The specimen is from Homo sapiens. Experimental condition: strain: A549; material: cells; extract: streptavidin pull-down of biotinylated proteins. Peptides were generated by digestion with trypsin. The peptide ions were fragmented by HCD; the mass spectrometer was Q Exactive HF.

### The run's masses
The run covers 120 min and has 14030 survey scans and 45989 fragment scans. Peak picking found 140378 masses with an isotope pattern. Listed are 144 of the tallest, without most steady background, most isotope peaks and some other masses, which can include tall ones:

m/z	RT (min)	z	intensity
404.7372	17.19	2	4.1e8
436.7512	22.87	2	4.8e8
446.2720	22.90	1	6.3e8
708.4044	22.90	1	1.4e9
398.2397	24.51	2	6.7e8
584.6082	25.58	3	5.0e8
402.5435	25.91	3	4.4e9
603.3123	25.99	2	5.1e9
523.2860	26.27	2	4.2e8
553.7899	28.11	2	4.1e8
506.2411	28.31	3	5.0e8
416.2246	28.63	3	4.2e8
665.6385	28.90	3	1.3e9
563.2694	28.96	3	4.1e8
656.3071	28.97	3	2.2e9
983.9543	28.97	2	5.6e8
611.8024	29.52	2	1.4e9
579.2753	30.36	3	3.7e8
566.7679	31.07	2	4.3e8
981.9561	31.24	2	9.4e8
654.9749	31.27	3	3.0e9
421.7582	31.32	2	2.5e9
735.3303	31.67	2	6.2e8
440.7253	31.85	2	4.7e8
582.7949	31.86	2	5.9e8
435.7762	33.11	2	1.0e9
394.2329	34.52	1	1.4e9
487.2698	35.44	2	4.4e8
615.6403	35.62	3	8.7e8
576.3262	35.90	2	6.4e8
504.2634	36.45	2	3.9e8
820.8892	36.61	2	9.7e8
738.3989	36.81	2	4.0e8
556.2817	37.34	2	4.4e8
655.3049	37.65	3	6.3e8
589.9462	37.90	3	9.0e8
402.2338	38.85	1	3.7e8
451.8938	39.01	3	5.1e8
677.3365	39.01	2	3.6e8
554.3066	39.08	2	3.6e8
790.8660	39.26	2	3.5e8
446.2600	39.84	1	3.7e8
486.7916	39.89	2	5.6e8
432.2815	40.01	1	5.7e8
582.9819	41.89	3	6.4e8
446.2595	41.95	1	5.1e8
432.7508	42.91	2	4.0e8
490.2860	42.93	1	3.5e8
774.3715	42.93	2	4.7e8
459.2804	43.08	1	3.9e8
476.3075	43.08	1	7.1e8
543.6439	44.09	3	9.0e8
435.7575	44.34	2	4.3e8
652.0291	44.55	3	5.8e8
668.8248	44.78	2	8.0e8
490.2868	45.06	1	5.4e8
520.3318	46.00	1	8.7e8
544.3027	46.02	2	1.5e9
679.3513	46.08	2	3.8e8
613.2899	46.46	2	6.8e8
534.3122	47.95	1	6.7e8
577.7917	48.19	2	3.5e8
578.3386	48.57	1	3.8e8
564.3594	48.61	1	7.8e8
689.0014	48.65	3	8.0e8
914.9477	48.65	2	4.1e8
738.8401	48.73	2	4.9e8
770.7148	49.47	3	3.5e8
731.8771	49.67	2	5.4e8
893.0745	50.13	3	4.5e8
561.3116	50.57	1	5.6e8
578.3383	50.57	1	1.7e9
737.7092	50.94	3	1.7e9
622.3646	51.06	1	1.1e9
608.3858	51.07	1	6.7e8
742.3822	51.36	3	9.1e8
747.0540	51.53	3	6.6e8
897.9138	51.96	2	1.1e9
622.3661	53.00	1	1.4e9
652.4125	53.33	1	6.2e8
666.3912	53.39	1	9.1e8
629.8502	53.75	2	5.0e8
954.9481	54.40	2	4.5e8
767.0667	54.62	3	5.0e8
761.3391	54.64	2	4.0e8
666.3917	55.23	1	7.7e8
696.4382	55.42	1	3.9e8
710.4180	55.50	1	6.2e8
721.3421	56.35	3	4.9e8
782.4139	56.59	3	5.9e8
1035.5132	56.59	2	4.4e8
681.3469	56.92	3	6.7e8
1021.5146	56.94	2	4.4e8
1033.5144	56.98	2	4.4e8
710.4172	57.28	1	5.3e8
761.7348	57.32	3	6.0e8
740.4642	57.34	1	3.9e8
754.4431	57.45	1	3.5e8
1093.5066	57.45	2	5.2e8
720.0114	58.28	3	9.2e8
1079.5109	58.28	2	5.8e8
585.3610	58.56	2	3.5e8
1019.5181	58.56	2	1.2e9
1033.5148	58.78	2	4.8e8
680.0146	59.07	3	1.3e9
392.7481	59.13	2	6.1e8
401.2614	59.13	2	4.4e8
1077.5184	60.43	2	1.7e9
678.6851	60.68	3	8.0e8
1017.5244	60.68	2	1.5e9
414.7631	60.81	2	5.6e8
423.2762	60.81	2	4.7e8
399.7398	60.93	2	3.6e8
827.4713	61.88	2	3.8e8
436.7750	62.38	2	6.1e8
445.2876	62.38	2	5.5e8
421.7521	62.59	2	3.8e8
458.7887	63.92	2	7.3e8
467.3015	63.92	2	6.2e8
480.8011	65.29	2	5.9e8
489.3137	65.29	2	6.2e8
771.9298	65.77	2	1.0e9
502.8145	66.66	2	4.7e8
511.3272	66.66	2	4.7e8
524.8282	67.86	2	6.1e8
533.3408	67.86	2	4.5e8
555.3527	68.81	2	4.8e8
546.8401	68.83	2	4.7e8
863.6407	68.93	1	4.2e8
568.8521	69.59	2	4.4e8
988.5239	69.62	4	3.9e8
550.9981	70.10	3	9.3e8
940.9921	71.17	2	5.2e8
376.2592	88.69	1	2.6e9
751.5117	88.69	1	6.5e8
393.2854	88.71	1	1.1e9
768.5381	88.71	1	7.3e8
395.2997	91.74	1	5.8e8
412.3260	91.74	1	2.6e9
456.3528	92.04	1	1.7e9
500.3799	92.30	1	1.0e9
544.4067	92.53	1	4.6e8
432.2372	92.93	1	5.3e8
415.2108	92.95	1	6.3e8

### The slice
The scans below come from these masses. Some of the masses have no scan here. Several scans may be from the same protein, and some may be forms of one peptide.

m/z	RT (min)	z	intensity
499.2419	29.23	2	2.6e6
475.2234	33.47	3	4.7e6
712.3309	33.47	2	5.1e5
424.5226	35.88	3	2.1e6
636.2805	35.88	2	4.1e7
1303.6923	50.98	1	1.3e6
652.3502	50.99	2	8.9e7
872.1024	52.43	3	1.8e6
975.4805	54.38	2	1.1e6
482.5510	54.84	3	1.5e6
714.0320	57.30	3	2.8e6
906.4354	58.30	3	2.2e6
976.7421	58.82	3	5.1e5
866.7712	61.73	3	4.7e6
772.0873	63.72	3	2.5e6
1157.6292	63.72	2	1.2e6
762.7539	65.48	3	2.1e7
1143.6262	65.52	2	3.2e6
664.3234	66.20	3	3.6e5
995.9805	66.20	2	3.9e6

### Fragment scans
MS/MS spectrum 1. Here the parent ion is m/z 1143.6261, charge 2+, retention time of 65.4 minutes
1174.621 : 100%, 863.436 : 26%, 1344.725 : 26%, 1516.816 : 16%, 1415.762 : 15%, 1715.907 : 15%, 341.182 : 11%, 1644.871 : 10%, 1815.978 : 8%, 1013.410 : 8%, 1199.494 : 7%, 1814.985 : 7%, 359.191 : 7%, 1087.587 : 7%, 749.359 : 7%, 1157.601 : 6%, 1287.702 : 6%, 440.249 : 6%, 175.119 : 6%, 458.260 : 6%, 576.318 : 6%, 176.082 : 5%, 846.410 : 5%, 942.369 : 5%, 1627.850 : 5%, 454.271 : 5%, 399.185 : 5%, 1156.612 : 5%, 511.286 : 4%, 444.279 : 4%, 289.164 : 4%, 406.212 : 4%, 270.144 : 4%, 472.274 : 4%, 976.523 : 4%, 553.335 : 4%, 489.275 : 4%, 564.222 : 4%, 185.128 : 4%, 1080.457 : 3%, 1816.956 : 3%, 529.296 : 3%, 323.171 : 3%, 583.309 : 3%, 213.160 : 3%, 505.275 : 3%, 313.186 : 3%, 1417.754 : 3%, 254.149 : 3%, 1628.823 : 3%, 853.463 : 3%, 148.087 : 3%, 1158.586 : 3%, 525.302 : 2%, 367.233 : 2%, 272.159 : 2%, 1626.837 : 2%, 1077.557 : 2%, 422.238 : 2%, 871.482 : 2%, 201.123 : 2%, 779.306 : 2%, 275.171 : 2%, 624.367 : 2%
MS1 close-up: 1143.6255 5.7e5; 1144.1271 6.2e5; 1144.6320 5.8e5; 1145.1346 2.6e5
Assignment: IASSIVAQTAGIPTLPW[Trp->Kynurenin]SGSGLR
Assignment confidence: good, 90%
Identified fragments:
175.12  y1
489.28  y5
576.32  y6
863.44  y8
976.52  y9
1077.56  y10
1174.62  y11
1287.70  y12
1344.73  y13
1415.76  y14
1516.82  y15
1644.87  y16
1715.91  y17
1814.99  y18
185.13  b2
272.16  b3
359.19  b4
472.27  b5
871.48  b9
749.36  y7-NH3
846.41  y8-NH3
1156.61  y11-H2O
1157.60  y11-NH3
1626.84  y16-H2O
1627.85  y16-NH3
254.15  b3-H2O
341.18  b4-H2O
454.27  b5-H2O
553.34  b6-H2O
624.37  b7-H2O
853.46  b9-H2O
444.28  a5
201.12  internal-SI
213.16  internal-IV
1815.98  y18 13C

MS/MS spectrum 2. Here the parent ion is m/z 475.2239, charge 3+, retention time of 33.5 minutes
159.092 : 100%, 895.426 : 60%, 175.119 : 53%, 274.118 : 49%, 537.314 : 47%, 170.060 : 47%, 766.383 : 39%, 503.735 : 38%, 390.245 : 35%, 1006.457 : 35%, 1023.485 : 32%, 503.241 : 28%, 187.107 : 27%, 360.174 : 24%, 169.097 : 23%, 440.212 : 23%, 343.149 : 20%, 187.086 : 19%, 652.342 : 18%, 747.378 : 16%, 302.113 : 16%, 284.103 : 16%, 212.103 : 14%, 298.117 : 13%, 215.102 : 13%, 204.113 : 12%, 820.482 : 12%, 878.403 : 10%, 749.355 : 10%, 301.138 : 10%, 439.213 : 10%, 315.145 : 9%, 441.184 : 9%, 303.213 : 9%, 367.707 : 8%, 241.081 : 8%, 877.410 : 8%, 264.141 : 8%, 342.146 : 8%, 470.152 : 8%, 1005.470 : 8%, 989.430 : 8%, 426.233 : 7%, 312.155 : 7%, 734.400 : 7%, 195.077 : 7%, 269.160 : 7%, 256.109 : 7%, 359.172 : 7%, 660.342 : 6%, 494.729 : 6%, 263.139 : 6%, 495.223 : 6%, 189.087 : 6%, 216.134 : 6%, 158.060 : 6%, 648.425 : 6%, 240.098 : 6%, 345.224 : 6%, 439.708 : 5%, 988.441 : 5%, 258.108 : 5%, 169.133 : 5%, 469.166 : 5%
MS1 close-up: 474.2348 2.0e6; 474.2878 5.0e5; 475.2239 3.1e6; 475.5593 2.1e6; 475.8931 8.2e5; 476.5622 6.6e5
Assignment: VDWQENDFSKR
Assignment confidence: firm, 99%
Identified fragments:
175.12  y1
303.21  y2
390.25  y3
537.31  y4
269.16  y4^2+
652.34  y5
766.38  y6
895.43  y7
1023.49  y8
215.10  b2
749.36  y6-NH3
877.41  y7-H2O
878.40  y7-NH3
439.21  y7-H2O^2+
439.71  y7-NH3^2+
1005.47  y8-H2O
1006.46  y8-NH3
503.24  y8-H2O^2+
503.74  y8-NH3^2+
187.11  a2
216.13  internal-SK
240.10  internal-QE-H2O
258.11  internal-QE
274.12  internal-DW-CO
302.11  internal-DW
315.15  internal-WQ
159.09  Imm-W

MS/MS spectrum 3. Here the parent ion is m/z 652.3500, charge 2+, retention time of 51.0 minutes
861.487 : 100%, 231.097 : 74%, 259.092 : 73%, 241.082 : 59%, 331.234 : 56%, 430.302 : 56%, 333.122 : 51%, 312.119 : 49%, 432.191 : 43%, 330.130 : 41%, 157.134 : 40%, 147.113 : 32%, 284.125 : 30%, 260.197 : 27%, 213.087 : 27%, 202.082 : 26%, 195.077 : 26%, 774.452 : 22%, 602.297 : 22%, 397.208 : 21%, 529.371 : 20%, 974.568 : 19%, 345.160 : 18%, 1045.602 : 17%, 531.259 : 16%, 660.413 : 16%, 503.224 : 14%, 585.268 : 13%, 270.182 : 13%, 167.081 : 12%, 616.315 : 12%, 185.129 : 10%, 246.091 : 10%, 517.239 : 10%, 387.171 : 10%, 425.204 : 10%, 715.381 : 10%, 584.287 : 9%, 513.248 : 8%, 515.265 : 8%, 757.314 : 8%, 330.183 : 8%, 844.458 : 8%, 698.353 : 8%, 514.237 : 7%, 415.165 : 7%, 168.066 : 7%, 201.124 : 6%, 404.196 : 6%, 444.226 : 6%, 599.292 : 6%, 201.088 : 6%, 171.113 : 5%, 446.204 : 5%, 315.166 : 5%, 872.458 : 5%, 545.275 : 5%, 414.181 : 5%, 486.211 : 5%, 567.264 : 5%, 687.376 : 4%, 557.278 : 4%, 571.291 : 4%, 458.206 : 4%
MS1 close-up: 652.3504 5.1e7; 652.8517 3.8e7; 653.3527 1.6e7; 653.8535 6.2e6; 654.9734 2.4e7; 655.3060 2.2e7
Assignment: EEAISNMVVALK
Assignment confidence: firm, 99%
Identified fragments:
147.11  y1
260.20  y2
331.23  y3
430.30  y4
529.37  y5
660.41  y6
774.45  y7
861.49  y8
974.57  y9
1045.60  y10
259.09  b2
330.13  b3
844.46  y8-NH3
241.08  b2-H2O
312.12  b3-H2O
425.20  b4-H2O
757.31  b7-H2O
231.10  a2
157.13  internal-AI-CO
171.11  internal-VA
185.13  internal-AI
201.09  internal-EA
201.12  internal-IS
202.08  internal-SN
246.09  internal-NM
270.18  internal-VVA
315.17  internal-ISN
330.18  internal-MVV
333.12  internal-SNM
345.16  internal-NMV
432.19  internal-SNMV
444.23  internal-NMVV
446.20  internal-ISNM

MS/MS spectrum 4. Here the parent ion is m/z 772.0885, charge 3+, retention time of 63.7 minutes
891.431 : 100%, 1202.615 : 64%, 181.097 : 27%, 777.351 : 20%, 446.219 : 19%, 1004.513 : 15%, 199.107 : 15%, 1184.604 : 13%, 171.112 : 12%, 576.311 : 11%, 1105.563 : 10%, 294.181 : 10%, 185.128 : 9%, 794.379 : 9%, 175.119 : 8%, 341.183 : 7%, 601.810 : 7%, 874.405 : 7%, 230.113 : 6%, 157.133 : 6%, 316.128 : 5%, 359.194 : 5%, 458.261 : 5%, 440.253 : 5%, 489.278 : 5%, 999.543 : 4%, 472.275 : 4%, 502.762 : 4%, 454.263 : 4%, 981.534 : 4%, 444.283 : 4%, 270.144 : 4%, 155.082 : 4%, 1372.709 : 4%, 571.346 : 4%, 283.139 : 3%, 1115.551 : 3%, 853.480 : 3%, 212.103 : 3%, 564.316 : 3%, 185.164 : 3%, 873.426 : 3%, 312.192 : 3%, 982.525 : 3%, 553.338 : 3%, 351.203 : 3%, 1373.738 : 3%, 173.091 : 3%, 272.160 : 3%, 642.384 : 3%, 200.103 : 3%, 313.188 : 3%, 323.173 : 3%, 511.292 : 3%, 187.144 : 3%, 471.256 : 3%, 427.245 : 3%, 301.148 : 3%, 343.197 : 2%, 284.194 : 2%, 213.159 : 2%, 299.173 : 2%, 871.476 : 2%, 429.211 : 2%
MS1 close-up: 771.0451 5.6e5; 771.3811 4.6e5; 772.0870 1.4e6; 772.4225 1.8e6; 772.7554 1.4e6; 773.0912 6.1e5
Relative to scan 1, the neutral mass is about 28.01 Da heavier. Recurring here: scan 1's b2, b3, b4, b5, y1, y5 and y6. Shifted by that mass: that scan's y8 to 891.43, y9 to 1004.51, y10 to 1105.56, y11 to 1202.62, y13 to 1372.71.
Assignment: IASSIVAQTAGIPTLPW[Dioxidation]SGSGLR
Assignment confidence: good, 90%
Identified fragments:
175.12  y1
489.28  y5
576.31  y6
794.38  y7
891.43  y8
446.22  y8^2+
1004.51  y9
502.76  y9^2+
1105.56  y10
1202.62  y11
601.81  y11^2+
1372.71  y13
185.13  b2
272.16  b3
359.19  b4
472.28  b5
571.35  b6
642.38  b7
999.54  b11
777.35  y7-NH3
873.43  y8-H2O
874.41  y8-NH3
1184.60  y11-H2O
341.18  b4-H2O
454.26  b5-H2O
553.34  b6-H2O
853.48  b9-H2O
981.53  b11-H2O
982.53  b11-NH3
157.13  a2
444.28  a5
155.08  internal-TA-H2O
171.11  internal-VA
173.09  internal-TA
181.10  internal-PT-H2O
185.16  internal-IV-CO
199.11  internal-PT
200.10  internal-AQ
212.10  internal-QT-H2O
213.16  internal-IV
230.11  internal-QT
283.14  internal-AQT-H2O
294.18  internal-IPT-H2O
299.17  internal-VAQ
301.15  internal-AQT
312.19  internal-IPT
316.13  internal-PW[Dioxidation]
343.20  internal-TAGI
429.21  internal-LPW[Dioxidation]

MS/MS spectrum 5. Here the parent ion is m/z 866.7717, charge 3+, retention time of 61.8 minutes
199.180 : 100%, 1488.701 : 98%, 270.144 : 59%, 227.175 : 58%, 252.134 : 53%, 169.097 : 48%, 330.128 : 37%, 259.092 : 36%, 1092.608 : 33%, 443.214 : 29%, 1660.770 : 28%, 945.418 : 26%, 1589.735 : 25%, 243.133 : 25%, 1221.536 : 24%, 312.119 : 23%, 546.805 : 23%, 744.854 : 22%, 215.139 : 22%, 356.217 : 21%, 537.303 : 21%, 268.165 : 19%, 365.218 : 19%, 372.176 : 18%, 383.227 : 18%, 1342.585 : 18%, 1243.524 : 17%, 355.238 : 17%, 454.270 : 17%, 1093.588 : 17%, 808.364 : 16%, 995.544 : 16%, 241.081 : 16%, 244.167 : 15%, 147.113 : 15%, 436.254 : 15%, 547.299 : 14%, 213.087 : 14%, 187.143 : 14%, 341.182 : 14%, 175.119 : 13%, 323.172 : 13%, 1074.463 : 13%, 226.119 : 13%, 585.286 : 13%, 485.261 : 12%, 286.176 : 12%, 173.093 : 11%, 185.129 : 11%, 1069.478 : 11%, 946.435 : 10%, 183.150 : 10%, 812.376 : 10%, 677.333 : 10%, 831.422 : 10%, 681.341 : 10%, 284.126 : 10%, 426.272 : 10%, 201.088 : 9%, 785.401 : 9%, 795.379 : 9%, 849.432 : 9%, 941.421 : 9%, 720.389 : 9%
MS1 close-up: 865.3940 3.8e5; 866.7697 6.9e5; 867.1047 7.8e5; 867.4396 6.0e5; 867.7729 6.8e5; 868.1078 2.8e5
Assignment: IIEEAPATIATPAVFEHMEQCAVK
Assignment confidence: firm, 99%
Identified fragments:
147.11  y1
677.33  y6
808.36  y7
945.42  y8
1074.46  y9
1221.54  y10
1488.70  y13
744.85  y13^2+
1589.74  y14
795.38  y14^2+
1660.77  y15
227.18  b2
356.22  b3
485.26  b4
1092.61  b11-H2O
199.18  a2
252.13  internal-PAT-H2O
268.17  internal-PAV
270.14  internal-PAT
286.18  internal-ATI
312.12  internal-EEA-H2O
330.13  internal-EEA
341.18  internal-APAT
372.18  internal-IEE
383.23  internal-PATI
443.21  internal-IEEA

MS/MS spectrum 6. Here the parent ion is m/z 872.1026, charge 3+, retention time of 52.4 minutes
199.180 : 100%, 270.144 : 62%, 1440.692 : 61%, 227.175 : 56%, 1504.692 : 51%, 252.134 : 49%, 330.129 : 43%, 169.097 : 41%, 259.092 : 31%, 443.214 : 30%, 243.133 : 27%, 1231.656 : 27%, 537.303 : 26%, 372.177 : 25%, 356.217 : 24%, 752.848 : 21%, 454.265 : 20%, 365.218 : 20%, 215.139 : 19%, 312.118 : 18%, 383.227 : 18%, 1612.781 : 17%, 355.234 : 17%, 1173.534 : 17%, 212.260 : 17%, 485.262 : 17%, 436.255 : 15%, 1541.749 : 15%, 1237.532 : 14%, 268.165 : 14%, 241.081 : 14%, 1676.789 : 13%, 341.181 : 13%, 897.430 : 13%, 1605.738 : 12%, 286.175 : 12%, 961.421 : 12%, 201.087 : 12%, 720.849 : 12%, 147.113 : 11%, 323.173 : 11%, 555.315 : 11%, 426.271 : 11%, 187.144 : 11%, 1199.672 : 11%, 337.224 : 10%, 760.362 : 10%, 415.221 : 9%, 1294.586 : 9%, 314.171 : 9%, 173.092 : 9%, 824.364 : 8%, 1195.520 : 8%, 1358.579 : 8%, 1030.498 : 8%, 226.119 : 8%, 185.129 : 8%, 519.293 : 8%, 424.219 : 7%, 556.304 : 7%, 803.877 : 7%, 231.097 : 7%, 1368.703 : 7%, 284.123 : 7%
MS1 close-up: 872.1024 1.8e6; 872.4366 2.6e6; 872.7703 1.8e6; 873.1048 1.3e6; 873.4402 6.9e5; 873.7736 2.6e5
Compared with scan 5, this peptide measures about 15.99 Da heavier. Recurring here: scan 5's b2, b3, b4 and y1. Shifted by that mass, divided by the ion's charge: that scan's y7 to 824.36, y8 to 961.42, y10 to 1237.53, y13 to 1504.69, y13^2+ to 752.85.
Assignment: IIEEAPATIATPAVFEHM[Oxidation]EQCAVK
Assignment confidence: good, 90%
Identified fragments:
147.11  y1
824.36  y7
961.42  y8
1237.53  y10
1504.69  y13
752.85  y13^2+
1605.74  y14
1676.79  y15
227.18  b2
356.22  b3
485.26  b4
556.30  b5
760.36  y7-CH4SO
897.43  y8-CH4SO
1173.53  y10-CH4SO
1440.69  y13-CH4SO
720.85  y13-CH4SO^2+
1541.75  y14-CH4SO
1612.78  y15-CH4SO
199.18  a2
252.13  internal-PAT-H2O
268.17  internal-PAV
270.14  internal-PAT
286.18  internal-ATI
312.12  internal-EEA-H2O
330.13  internal-EEA
341.18  internal-APAT
372.18  internal-IEE
383.23  internal-PATI
443.21  internal-IEEA
454.27  internal-PATIA
555.32  internal-PATIAT

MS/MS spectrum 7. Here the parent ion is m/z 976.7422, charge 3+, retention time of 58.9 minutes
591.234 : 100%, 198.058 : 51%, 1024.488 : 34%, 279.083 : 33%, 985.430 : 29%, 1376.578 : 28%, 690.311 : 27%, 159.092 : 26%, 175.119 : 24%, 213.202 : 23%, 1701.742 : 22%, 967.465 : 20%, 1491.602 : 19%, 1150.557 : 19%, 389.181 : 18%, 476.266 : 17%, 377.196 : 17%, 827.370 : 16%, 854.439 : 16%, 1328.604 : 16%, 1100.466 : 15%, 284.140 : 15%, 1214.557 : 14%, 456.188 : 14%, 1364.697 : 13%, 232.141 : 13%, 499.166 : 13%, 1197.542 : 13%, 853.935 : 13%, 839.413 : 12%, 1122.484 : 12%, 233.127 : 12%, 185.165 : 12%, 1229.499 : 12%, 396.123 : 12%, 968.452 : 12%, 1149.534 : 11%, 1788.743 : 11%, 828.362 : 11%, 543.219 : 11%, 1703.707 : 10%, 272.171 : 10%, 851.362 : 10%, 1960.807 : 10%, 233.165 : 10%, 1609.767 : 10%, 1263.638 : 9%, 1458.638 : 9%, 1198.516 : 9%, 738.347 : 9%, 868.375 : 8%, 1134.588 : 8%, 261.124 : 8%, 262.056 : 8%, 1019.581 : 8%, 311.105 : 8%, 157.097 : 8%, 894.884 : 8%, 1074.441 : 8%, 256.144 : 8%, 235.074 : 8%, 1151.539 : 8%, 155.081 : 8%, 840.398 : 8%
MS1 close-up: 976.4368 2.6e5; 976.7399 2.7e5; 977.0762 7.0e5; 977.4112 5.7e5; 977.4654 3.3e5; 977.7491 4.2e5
Assignment: MM[Oxidation]YGVSPWGDSPIDFEDSAHVPC[Cysteinyl]PR
Assignment confidence: tentative, 60%
Alternatives: M[Oxidation]MYGVSPWGDSPIDFEDSAHVPC[Cysteinyl]PR, speculative, 30%
The site of the modification is ambiguous.
Identified fragments, assuming the first:
175.12  y1
272.17  y2
591.23  y4
690.31  y5
827.37  y6
985.43  y8
1100.47  y9
1229.50  y10
1376.58  y11
1491.60  y12
1701.74  y14
851.36  y14^2+
1788.74  y15
894.88  y15^2+
1960.81  y17
1122.48  y19^2+
279.08  b2
499.17  b4
157.10  internal-GV
256.14  internal-PW-CO
284.14  internal-PW
311.11  internal-M[Oxidation]Y
456.19  internal-PWGD
543.22  internal-PWGDS
159.09  Imm-W

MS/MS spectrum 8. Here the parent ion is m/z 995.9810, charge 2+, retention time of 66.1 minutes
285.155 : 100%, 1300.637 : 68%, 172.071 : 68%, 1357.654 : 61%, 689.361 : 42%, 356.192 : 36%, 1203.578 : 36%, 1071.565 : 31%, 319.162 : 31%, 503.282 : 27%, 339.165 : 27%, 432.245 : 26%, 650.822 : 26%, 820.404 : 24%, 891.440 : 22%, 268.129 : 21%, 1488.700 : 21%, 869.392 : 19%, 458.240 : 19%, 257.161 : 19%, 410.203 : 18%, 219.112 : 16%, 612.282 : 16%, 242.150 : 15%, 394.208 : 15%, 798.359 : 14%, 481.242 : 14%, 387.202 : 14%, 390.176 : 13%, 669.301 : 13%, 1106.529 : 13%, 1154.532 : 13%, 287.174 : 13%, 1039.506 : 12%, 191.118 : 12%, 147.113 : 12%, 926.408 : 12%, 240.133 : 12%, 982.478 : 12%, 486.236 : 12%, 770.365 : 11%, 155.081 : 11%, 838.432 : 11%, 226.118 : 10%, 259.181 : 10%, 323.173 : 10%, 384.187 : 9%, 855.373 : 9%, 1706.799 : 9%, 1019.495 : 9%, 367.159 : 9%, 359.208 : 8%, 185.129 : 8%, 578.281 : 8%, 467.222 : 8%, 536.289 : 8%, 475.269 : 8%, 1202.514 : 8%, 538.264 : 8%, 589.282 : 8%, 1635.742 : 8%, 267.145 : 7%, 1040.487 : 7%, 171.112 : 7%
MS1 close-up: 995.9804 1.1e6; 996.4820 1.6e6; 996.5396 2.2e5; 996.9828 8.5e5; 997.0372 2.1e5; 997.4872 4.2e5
Assignment: NGIAFMGPPSQAMWALGDK
Assignment confidence: firm, 99%
Identified fragments:
147.11  y1
319.16  y3
432.25  y4
503.28  y5
689.36  y6
820.40  y7
891.44  y8
1019.50  y9
1106.53  y10
1203.58  y11
1300.64  y12
650.82  y12^2+
1357.65  y13
1706.80  y16
172.07  b2
285.16  b3
356.19  b4
267.15  b3-H2O
268.13  b3-NH3
339.17  b4-NH3
486.24  b5-NH3
770.37  b8-H2O
1154.53  b12-NH3
257.16  a3
155.08  internal-GP
171.11  internal-GI
185.13  internal-IA
191.12  internal-AF-CO
219.11  internal-AF
242.15  internal-GIA
384.19  internal-PSQA
410.20  internal-PPSQ
481.24  internal-PPSQA
612.28  internal-PPSQAM

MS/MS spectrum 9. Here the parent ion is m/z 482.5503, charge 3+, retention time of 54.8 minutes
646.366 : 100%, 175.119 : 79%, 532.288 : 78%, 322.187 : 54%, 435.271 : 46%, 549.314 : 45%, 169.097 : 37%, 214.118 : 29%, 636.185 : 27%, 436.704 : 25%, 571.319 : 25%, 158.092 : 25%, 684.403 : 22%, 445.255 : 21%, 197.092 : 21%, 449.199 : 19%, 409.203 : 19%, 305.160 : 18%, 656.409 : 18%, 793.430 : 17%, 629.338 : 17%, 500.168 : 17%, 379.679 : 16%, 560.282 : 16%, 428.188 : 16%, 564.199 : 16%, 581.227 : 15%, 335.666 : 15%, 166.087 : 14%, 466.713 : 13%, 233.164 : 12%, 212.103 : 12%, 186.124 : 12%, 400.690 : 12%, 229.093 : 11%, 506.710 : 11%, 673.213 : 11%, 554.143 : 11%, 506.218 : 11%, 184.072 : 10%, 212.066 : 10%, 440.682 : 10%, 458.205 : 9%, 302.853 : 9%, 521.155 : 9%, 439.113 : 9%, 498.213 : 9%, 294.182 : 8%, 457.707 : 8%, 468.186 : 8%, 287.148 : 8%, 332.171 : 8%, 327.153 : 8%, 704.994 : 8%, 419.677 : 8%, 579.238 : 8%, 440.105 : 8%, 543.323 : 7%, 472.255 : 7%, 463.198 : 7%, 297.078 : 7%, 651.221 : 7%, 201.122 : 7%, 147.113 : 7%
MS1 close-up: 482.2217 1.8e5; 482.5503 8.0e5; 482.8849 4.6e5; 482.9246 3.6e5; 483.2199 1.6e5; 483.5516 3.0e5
Assignment: VNNADDFPNLFR + an aluminium ion in place of three protons (+23.958 Da) (site open)
Assignment confidence: good, 90%
Identified fragments:
175.12  y1
322.19  y2
435.27  y3
549.31  y4
646.37  y5
793.43  y6
466.71  y7^2+
214.12  b2
158.09  y1-NH3
305.16  y2-NH3
532.29  y4-NH3
629.34  y5-NH3
457.71  y7-H2O^2+
197.09  b2-NH3
636.19  b6-NH3
186.12  a2
212.10  internal-PN
229.09  internal-NN
472.26  internal-FPNL
458.21  y7-H2O^2+ 13C

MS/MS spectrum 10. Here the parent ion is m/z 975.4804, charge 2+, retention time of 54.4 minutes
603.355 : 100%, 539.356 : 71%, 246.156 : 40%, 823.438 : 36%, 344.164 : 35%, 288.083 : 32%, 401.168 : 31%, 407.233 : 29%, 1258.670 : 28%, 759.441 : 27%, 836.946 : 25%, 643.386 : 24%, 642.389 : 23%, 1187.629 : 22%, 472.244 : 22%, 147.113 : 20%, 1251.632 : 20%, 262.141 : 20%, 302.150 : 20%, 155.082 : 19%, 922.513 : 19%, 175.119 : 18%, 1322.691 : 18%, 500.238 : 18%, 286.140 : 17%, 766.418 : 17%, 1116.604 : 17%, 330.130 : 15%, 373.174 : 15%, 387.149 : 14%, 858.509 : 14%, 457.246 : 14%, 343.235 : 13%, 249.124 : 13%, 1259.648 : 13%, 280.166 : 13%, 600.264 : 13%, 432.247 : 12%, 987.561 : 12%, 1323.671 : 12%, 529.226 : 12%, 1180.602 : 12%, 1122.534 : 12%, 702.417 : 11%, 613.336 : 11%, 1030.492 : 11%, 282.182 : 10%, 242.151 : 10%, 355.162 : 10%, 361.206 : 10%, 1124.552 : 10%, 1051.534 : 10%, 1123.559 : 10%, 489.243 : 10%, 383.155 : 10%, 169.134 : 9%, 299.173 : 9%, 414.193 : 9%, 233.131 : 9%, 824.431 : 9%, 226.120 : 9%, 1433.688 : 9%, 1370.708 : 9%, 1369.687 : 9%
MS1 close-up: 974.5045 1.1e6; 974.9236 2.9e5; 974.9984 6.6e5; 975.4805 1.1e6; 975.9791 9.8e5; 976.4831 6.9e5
Assignment: VDDGLQAAEEVGYPVM[Oxidation]IK
Assignment confidence: firm, 99%
Identified fragments:
147.11  y1
407.23  y3
603.36  y5
766.42  y6
823.44  y7
922.51  y8
1180.60  y10
1251.63  y11
330.13  b3
387.15  b4
500.24  b5
343.24  y3-CH4SO
539.36  y5-CH4SO
702.42  y6-CH4SO
759.44  y7-CH4SO
858.51  y8-CH4SO
1187.63  y11-CH4SO
1258.67  y12-CH4SO
1433.69  y13-NH3
472.24  a5
286.14  internal-DGL
288.08  internal-DDG
299.17  internal-GLQ
344.16  internal-PVM[Oxidation]
401.17  internal-DDGL
457.25  internal-PVM[Oxidation]I

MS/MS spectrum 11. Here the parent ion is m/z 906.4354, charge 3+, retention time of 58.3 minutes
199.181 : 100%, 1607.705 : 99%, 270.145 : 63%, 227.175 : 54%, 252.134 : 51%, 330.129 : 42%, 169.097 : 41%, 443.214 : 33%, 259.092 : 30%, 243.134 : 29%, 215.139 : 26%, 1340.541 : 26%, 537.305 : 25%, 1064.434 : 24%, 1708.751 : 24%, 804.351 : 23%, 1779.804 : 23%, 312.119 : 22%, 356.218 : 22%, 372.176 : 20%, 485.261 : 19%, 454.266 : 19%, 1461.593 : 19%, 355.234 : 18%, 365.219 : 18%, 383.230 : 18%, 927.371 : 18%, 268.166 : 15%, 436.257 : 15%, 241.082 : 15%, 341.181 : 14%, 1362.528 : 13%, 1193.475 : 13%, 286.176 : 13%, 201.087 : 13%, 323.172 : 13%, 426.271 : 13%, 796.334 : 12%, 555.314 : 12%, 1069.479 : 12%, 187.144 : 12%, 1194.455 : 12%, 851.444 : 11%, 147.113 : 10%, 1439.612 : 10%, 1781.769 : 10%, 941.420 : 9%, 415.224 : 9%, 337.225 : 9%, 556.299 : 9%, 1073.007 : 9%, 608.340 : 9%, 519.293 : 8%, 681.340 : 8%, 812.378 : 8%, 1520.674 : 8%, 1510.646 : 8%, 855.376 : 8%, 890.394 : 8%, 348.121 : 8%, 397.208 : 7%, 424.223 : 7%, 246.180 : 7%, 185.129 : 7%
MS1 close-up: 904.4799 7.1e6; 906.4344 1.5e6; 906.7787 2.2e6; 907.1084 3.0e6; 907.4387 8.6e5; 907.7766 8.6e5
Relative to scan 5, the neutral mass is about 118.99 Da heavier. Recurring here: scan 5's b2, b3, b4 and y1. Shifted by that mass: that scan's y6 to 796.33, y7 to 927.37, y9 to 1193.48, y10 to 1340.54, y13 to 1607.71.
Assignment: IIEEAPATIATPAVFEHMEQC[Cysteinyl]AVK
Assignment confidence: good, 85%
Alternatives: another sequence or form, speculative, 15%
Identified fragments:
147.11  y1
246.18  y2
796.33  y6
927.37  y7
1064.43  y8
1193.48  y9
1340.54  y10
1439.61  y11
1510.65  y12
1607.71  y13
804.35  y13^2+
1708.75  y14
1779.80  y15
890.39  y15^2+
227.18  b2
356.22  b3
485.26  b4
556.30  b5
199.18  a2
169.10  internal-AP
185.13  internal-IA
187.14  internal-TI-CO
201.09  internal-EA
215.14  internal-TI
241.08  internal-EE-H2O
243.13  internal-IE
252.13  internal-PAT-H2O
259.09  internal-EE
268.17  internal-PAV
270.15  internal-PAT
286.18  internal-ATI
312.12  internal-EEA-H2O
330.13  internal-EEA
341.18  internal-APAT
372.18  internal-IEE
383.23  internal-PATI
443.21  internal-IEEA
454.27  internal-PATIA
555.31  internal-PATIAT
681.34  internal-PAVFEH

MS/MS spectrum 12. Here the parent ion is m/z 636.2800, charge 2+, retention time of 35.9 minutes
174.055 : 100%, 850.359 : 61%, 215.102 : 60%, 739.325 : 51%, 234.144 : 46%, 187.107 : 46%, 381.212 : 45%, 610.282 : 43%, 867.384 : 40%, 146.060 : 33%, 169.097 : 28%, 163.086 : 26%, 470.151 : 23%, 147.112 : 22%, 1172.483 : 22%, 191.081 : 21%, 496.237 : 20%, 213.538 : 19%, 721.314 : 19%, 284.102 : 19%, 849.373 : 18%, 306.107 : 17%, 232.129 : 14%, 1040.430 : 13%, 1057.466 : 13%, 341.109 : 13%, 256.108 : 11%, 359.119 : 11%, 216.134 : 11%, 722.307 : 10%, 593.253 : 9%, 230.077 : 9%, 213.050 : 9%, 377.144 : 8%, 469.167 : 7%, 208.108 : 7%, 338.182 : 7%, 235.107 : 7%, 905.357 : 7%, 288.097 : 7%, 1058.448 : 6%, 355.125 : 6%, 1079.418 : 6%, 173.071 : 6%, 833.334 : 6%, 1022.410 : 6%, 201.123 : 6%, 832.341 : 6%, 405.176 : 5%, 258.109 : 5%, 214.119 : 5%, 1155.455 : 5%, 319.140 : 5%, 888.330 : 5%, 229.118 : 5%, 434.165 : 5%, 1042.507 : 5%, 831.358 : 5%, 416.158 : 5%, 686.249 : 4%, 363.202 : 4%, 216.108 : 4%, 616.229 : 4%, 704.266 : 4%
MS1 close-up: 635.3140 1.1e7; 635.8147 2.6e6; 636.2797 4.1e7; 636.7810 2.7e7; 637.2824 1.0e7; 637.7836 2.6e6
Assignment: VDW[Trp->Kynurenin]QENDFSK
Assignment confidence: good, 90%
Identified fragments:
147.11  y1
234.14  y2
381.21  y3
496.24  y4
610.28  y5
739.33  y6
867.38  y7
1057.47  y8
1172.48  y9
215.10  b2
405.18  b3
216.13  y2-H2O
363.20  y3-H2O
593.25  y5-NH3
721.31  y6-H2O
849.37  y7-H2O
850.36  y7-NH3
1040.43  y8-NH3
1155.46  y9-NH3
187.11  a2
230.08  internal-ND
235.11  internal-FS
258.11  internal-QE
306.11  internal-DW[Trp->Kynurenin]
319.14  internal-W[Trp->Kynurenin]Q
341.11  internal-END-H2O
359.12  internal-END
377.14  internal-NDF
434.17  internal-DW[Trp->Kynurenin]Q

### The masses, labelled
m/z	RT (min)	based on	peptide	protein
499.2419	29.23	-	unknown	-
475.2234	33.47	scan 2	VDWQENDFSKR	ACACA
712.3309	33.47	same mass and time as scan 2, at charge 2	VDWQENDFSKR	ACACA
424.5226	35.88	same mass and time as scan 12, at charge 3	VDW[Trp->Kynurenin]QENDFSK	ACACA
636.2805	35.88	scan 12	VDW[Trp->Kynurenin]QENDFSK	ACACA
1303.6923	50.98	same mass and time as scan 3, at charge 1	EEAISNMVVALK	ACACA (or a close relative)
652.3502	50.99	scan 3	EEAISNMVVALK	ACACA (or a close relative)
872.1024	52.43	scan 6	IIEEAPATIATPAVFEHM[Oxidation]EQCAVK	ACACA
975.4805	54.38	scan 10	VDDGLQAAEEVGYPVM[Oxidation]IK	ACACA
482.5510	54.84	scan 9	VNNADDFPNLFR, carrying an aluminium ion in place of three protons (+23.958 Da) at an undetermined site	ACACA
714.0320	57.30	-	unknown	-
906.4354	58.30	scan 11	IIEEAPATIATPAVFEHMEQC[Cysteinyl]AVK	ACACA
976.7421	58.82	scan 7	MM[Oxidation]YGVSPWGDSPIDFEDSAHVPC[Cysteinyl]PR (site uncertain)	ACACA
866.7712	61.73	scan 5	IIEEAPATIATPAVFEHMEQCAVK	ACACA
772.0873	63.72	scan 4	IASSIVAQTAGIPTLPW[Dioxidation]SGSGLR	ACACA
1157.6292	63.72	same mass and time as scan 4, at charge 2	IASSIVAQTAGIPTLPW[Dioxidation]SGSGLR	ACACA
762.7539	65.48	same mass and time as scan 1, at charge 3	IASSIVAQTAGIPTLPW[Trp->Kynurenin]SGSGLR	ACACA
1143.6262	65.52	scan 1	IASSIVAQTAGIPTLPW[Trp->Kynurenin]SGSGLR	ACACA
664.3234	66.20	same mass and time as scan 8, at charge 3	NGIAFMGPPSQAMWALGDK	ACACA
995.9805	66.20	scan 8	NGIAFMGPPSQAMWALGDK	ACACA

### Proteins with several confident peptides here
- Scans 1, 2, 3, 4, 5, 6, 7, 8, 9, 10, 11 and 12: 9 peptides of Acetyl-CoA carboxylase 1 (ACACA, Q13085). These scans cover residues 225-277, 294-311, 324-335, 387-410, 478-502 and 568-579 of its 2346 residues. 1 of the peptides could also come from a close relative.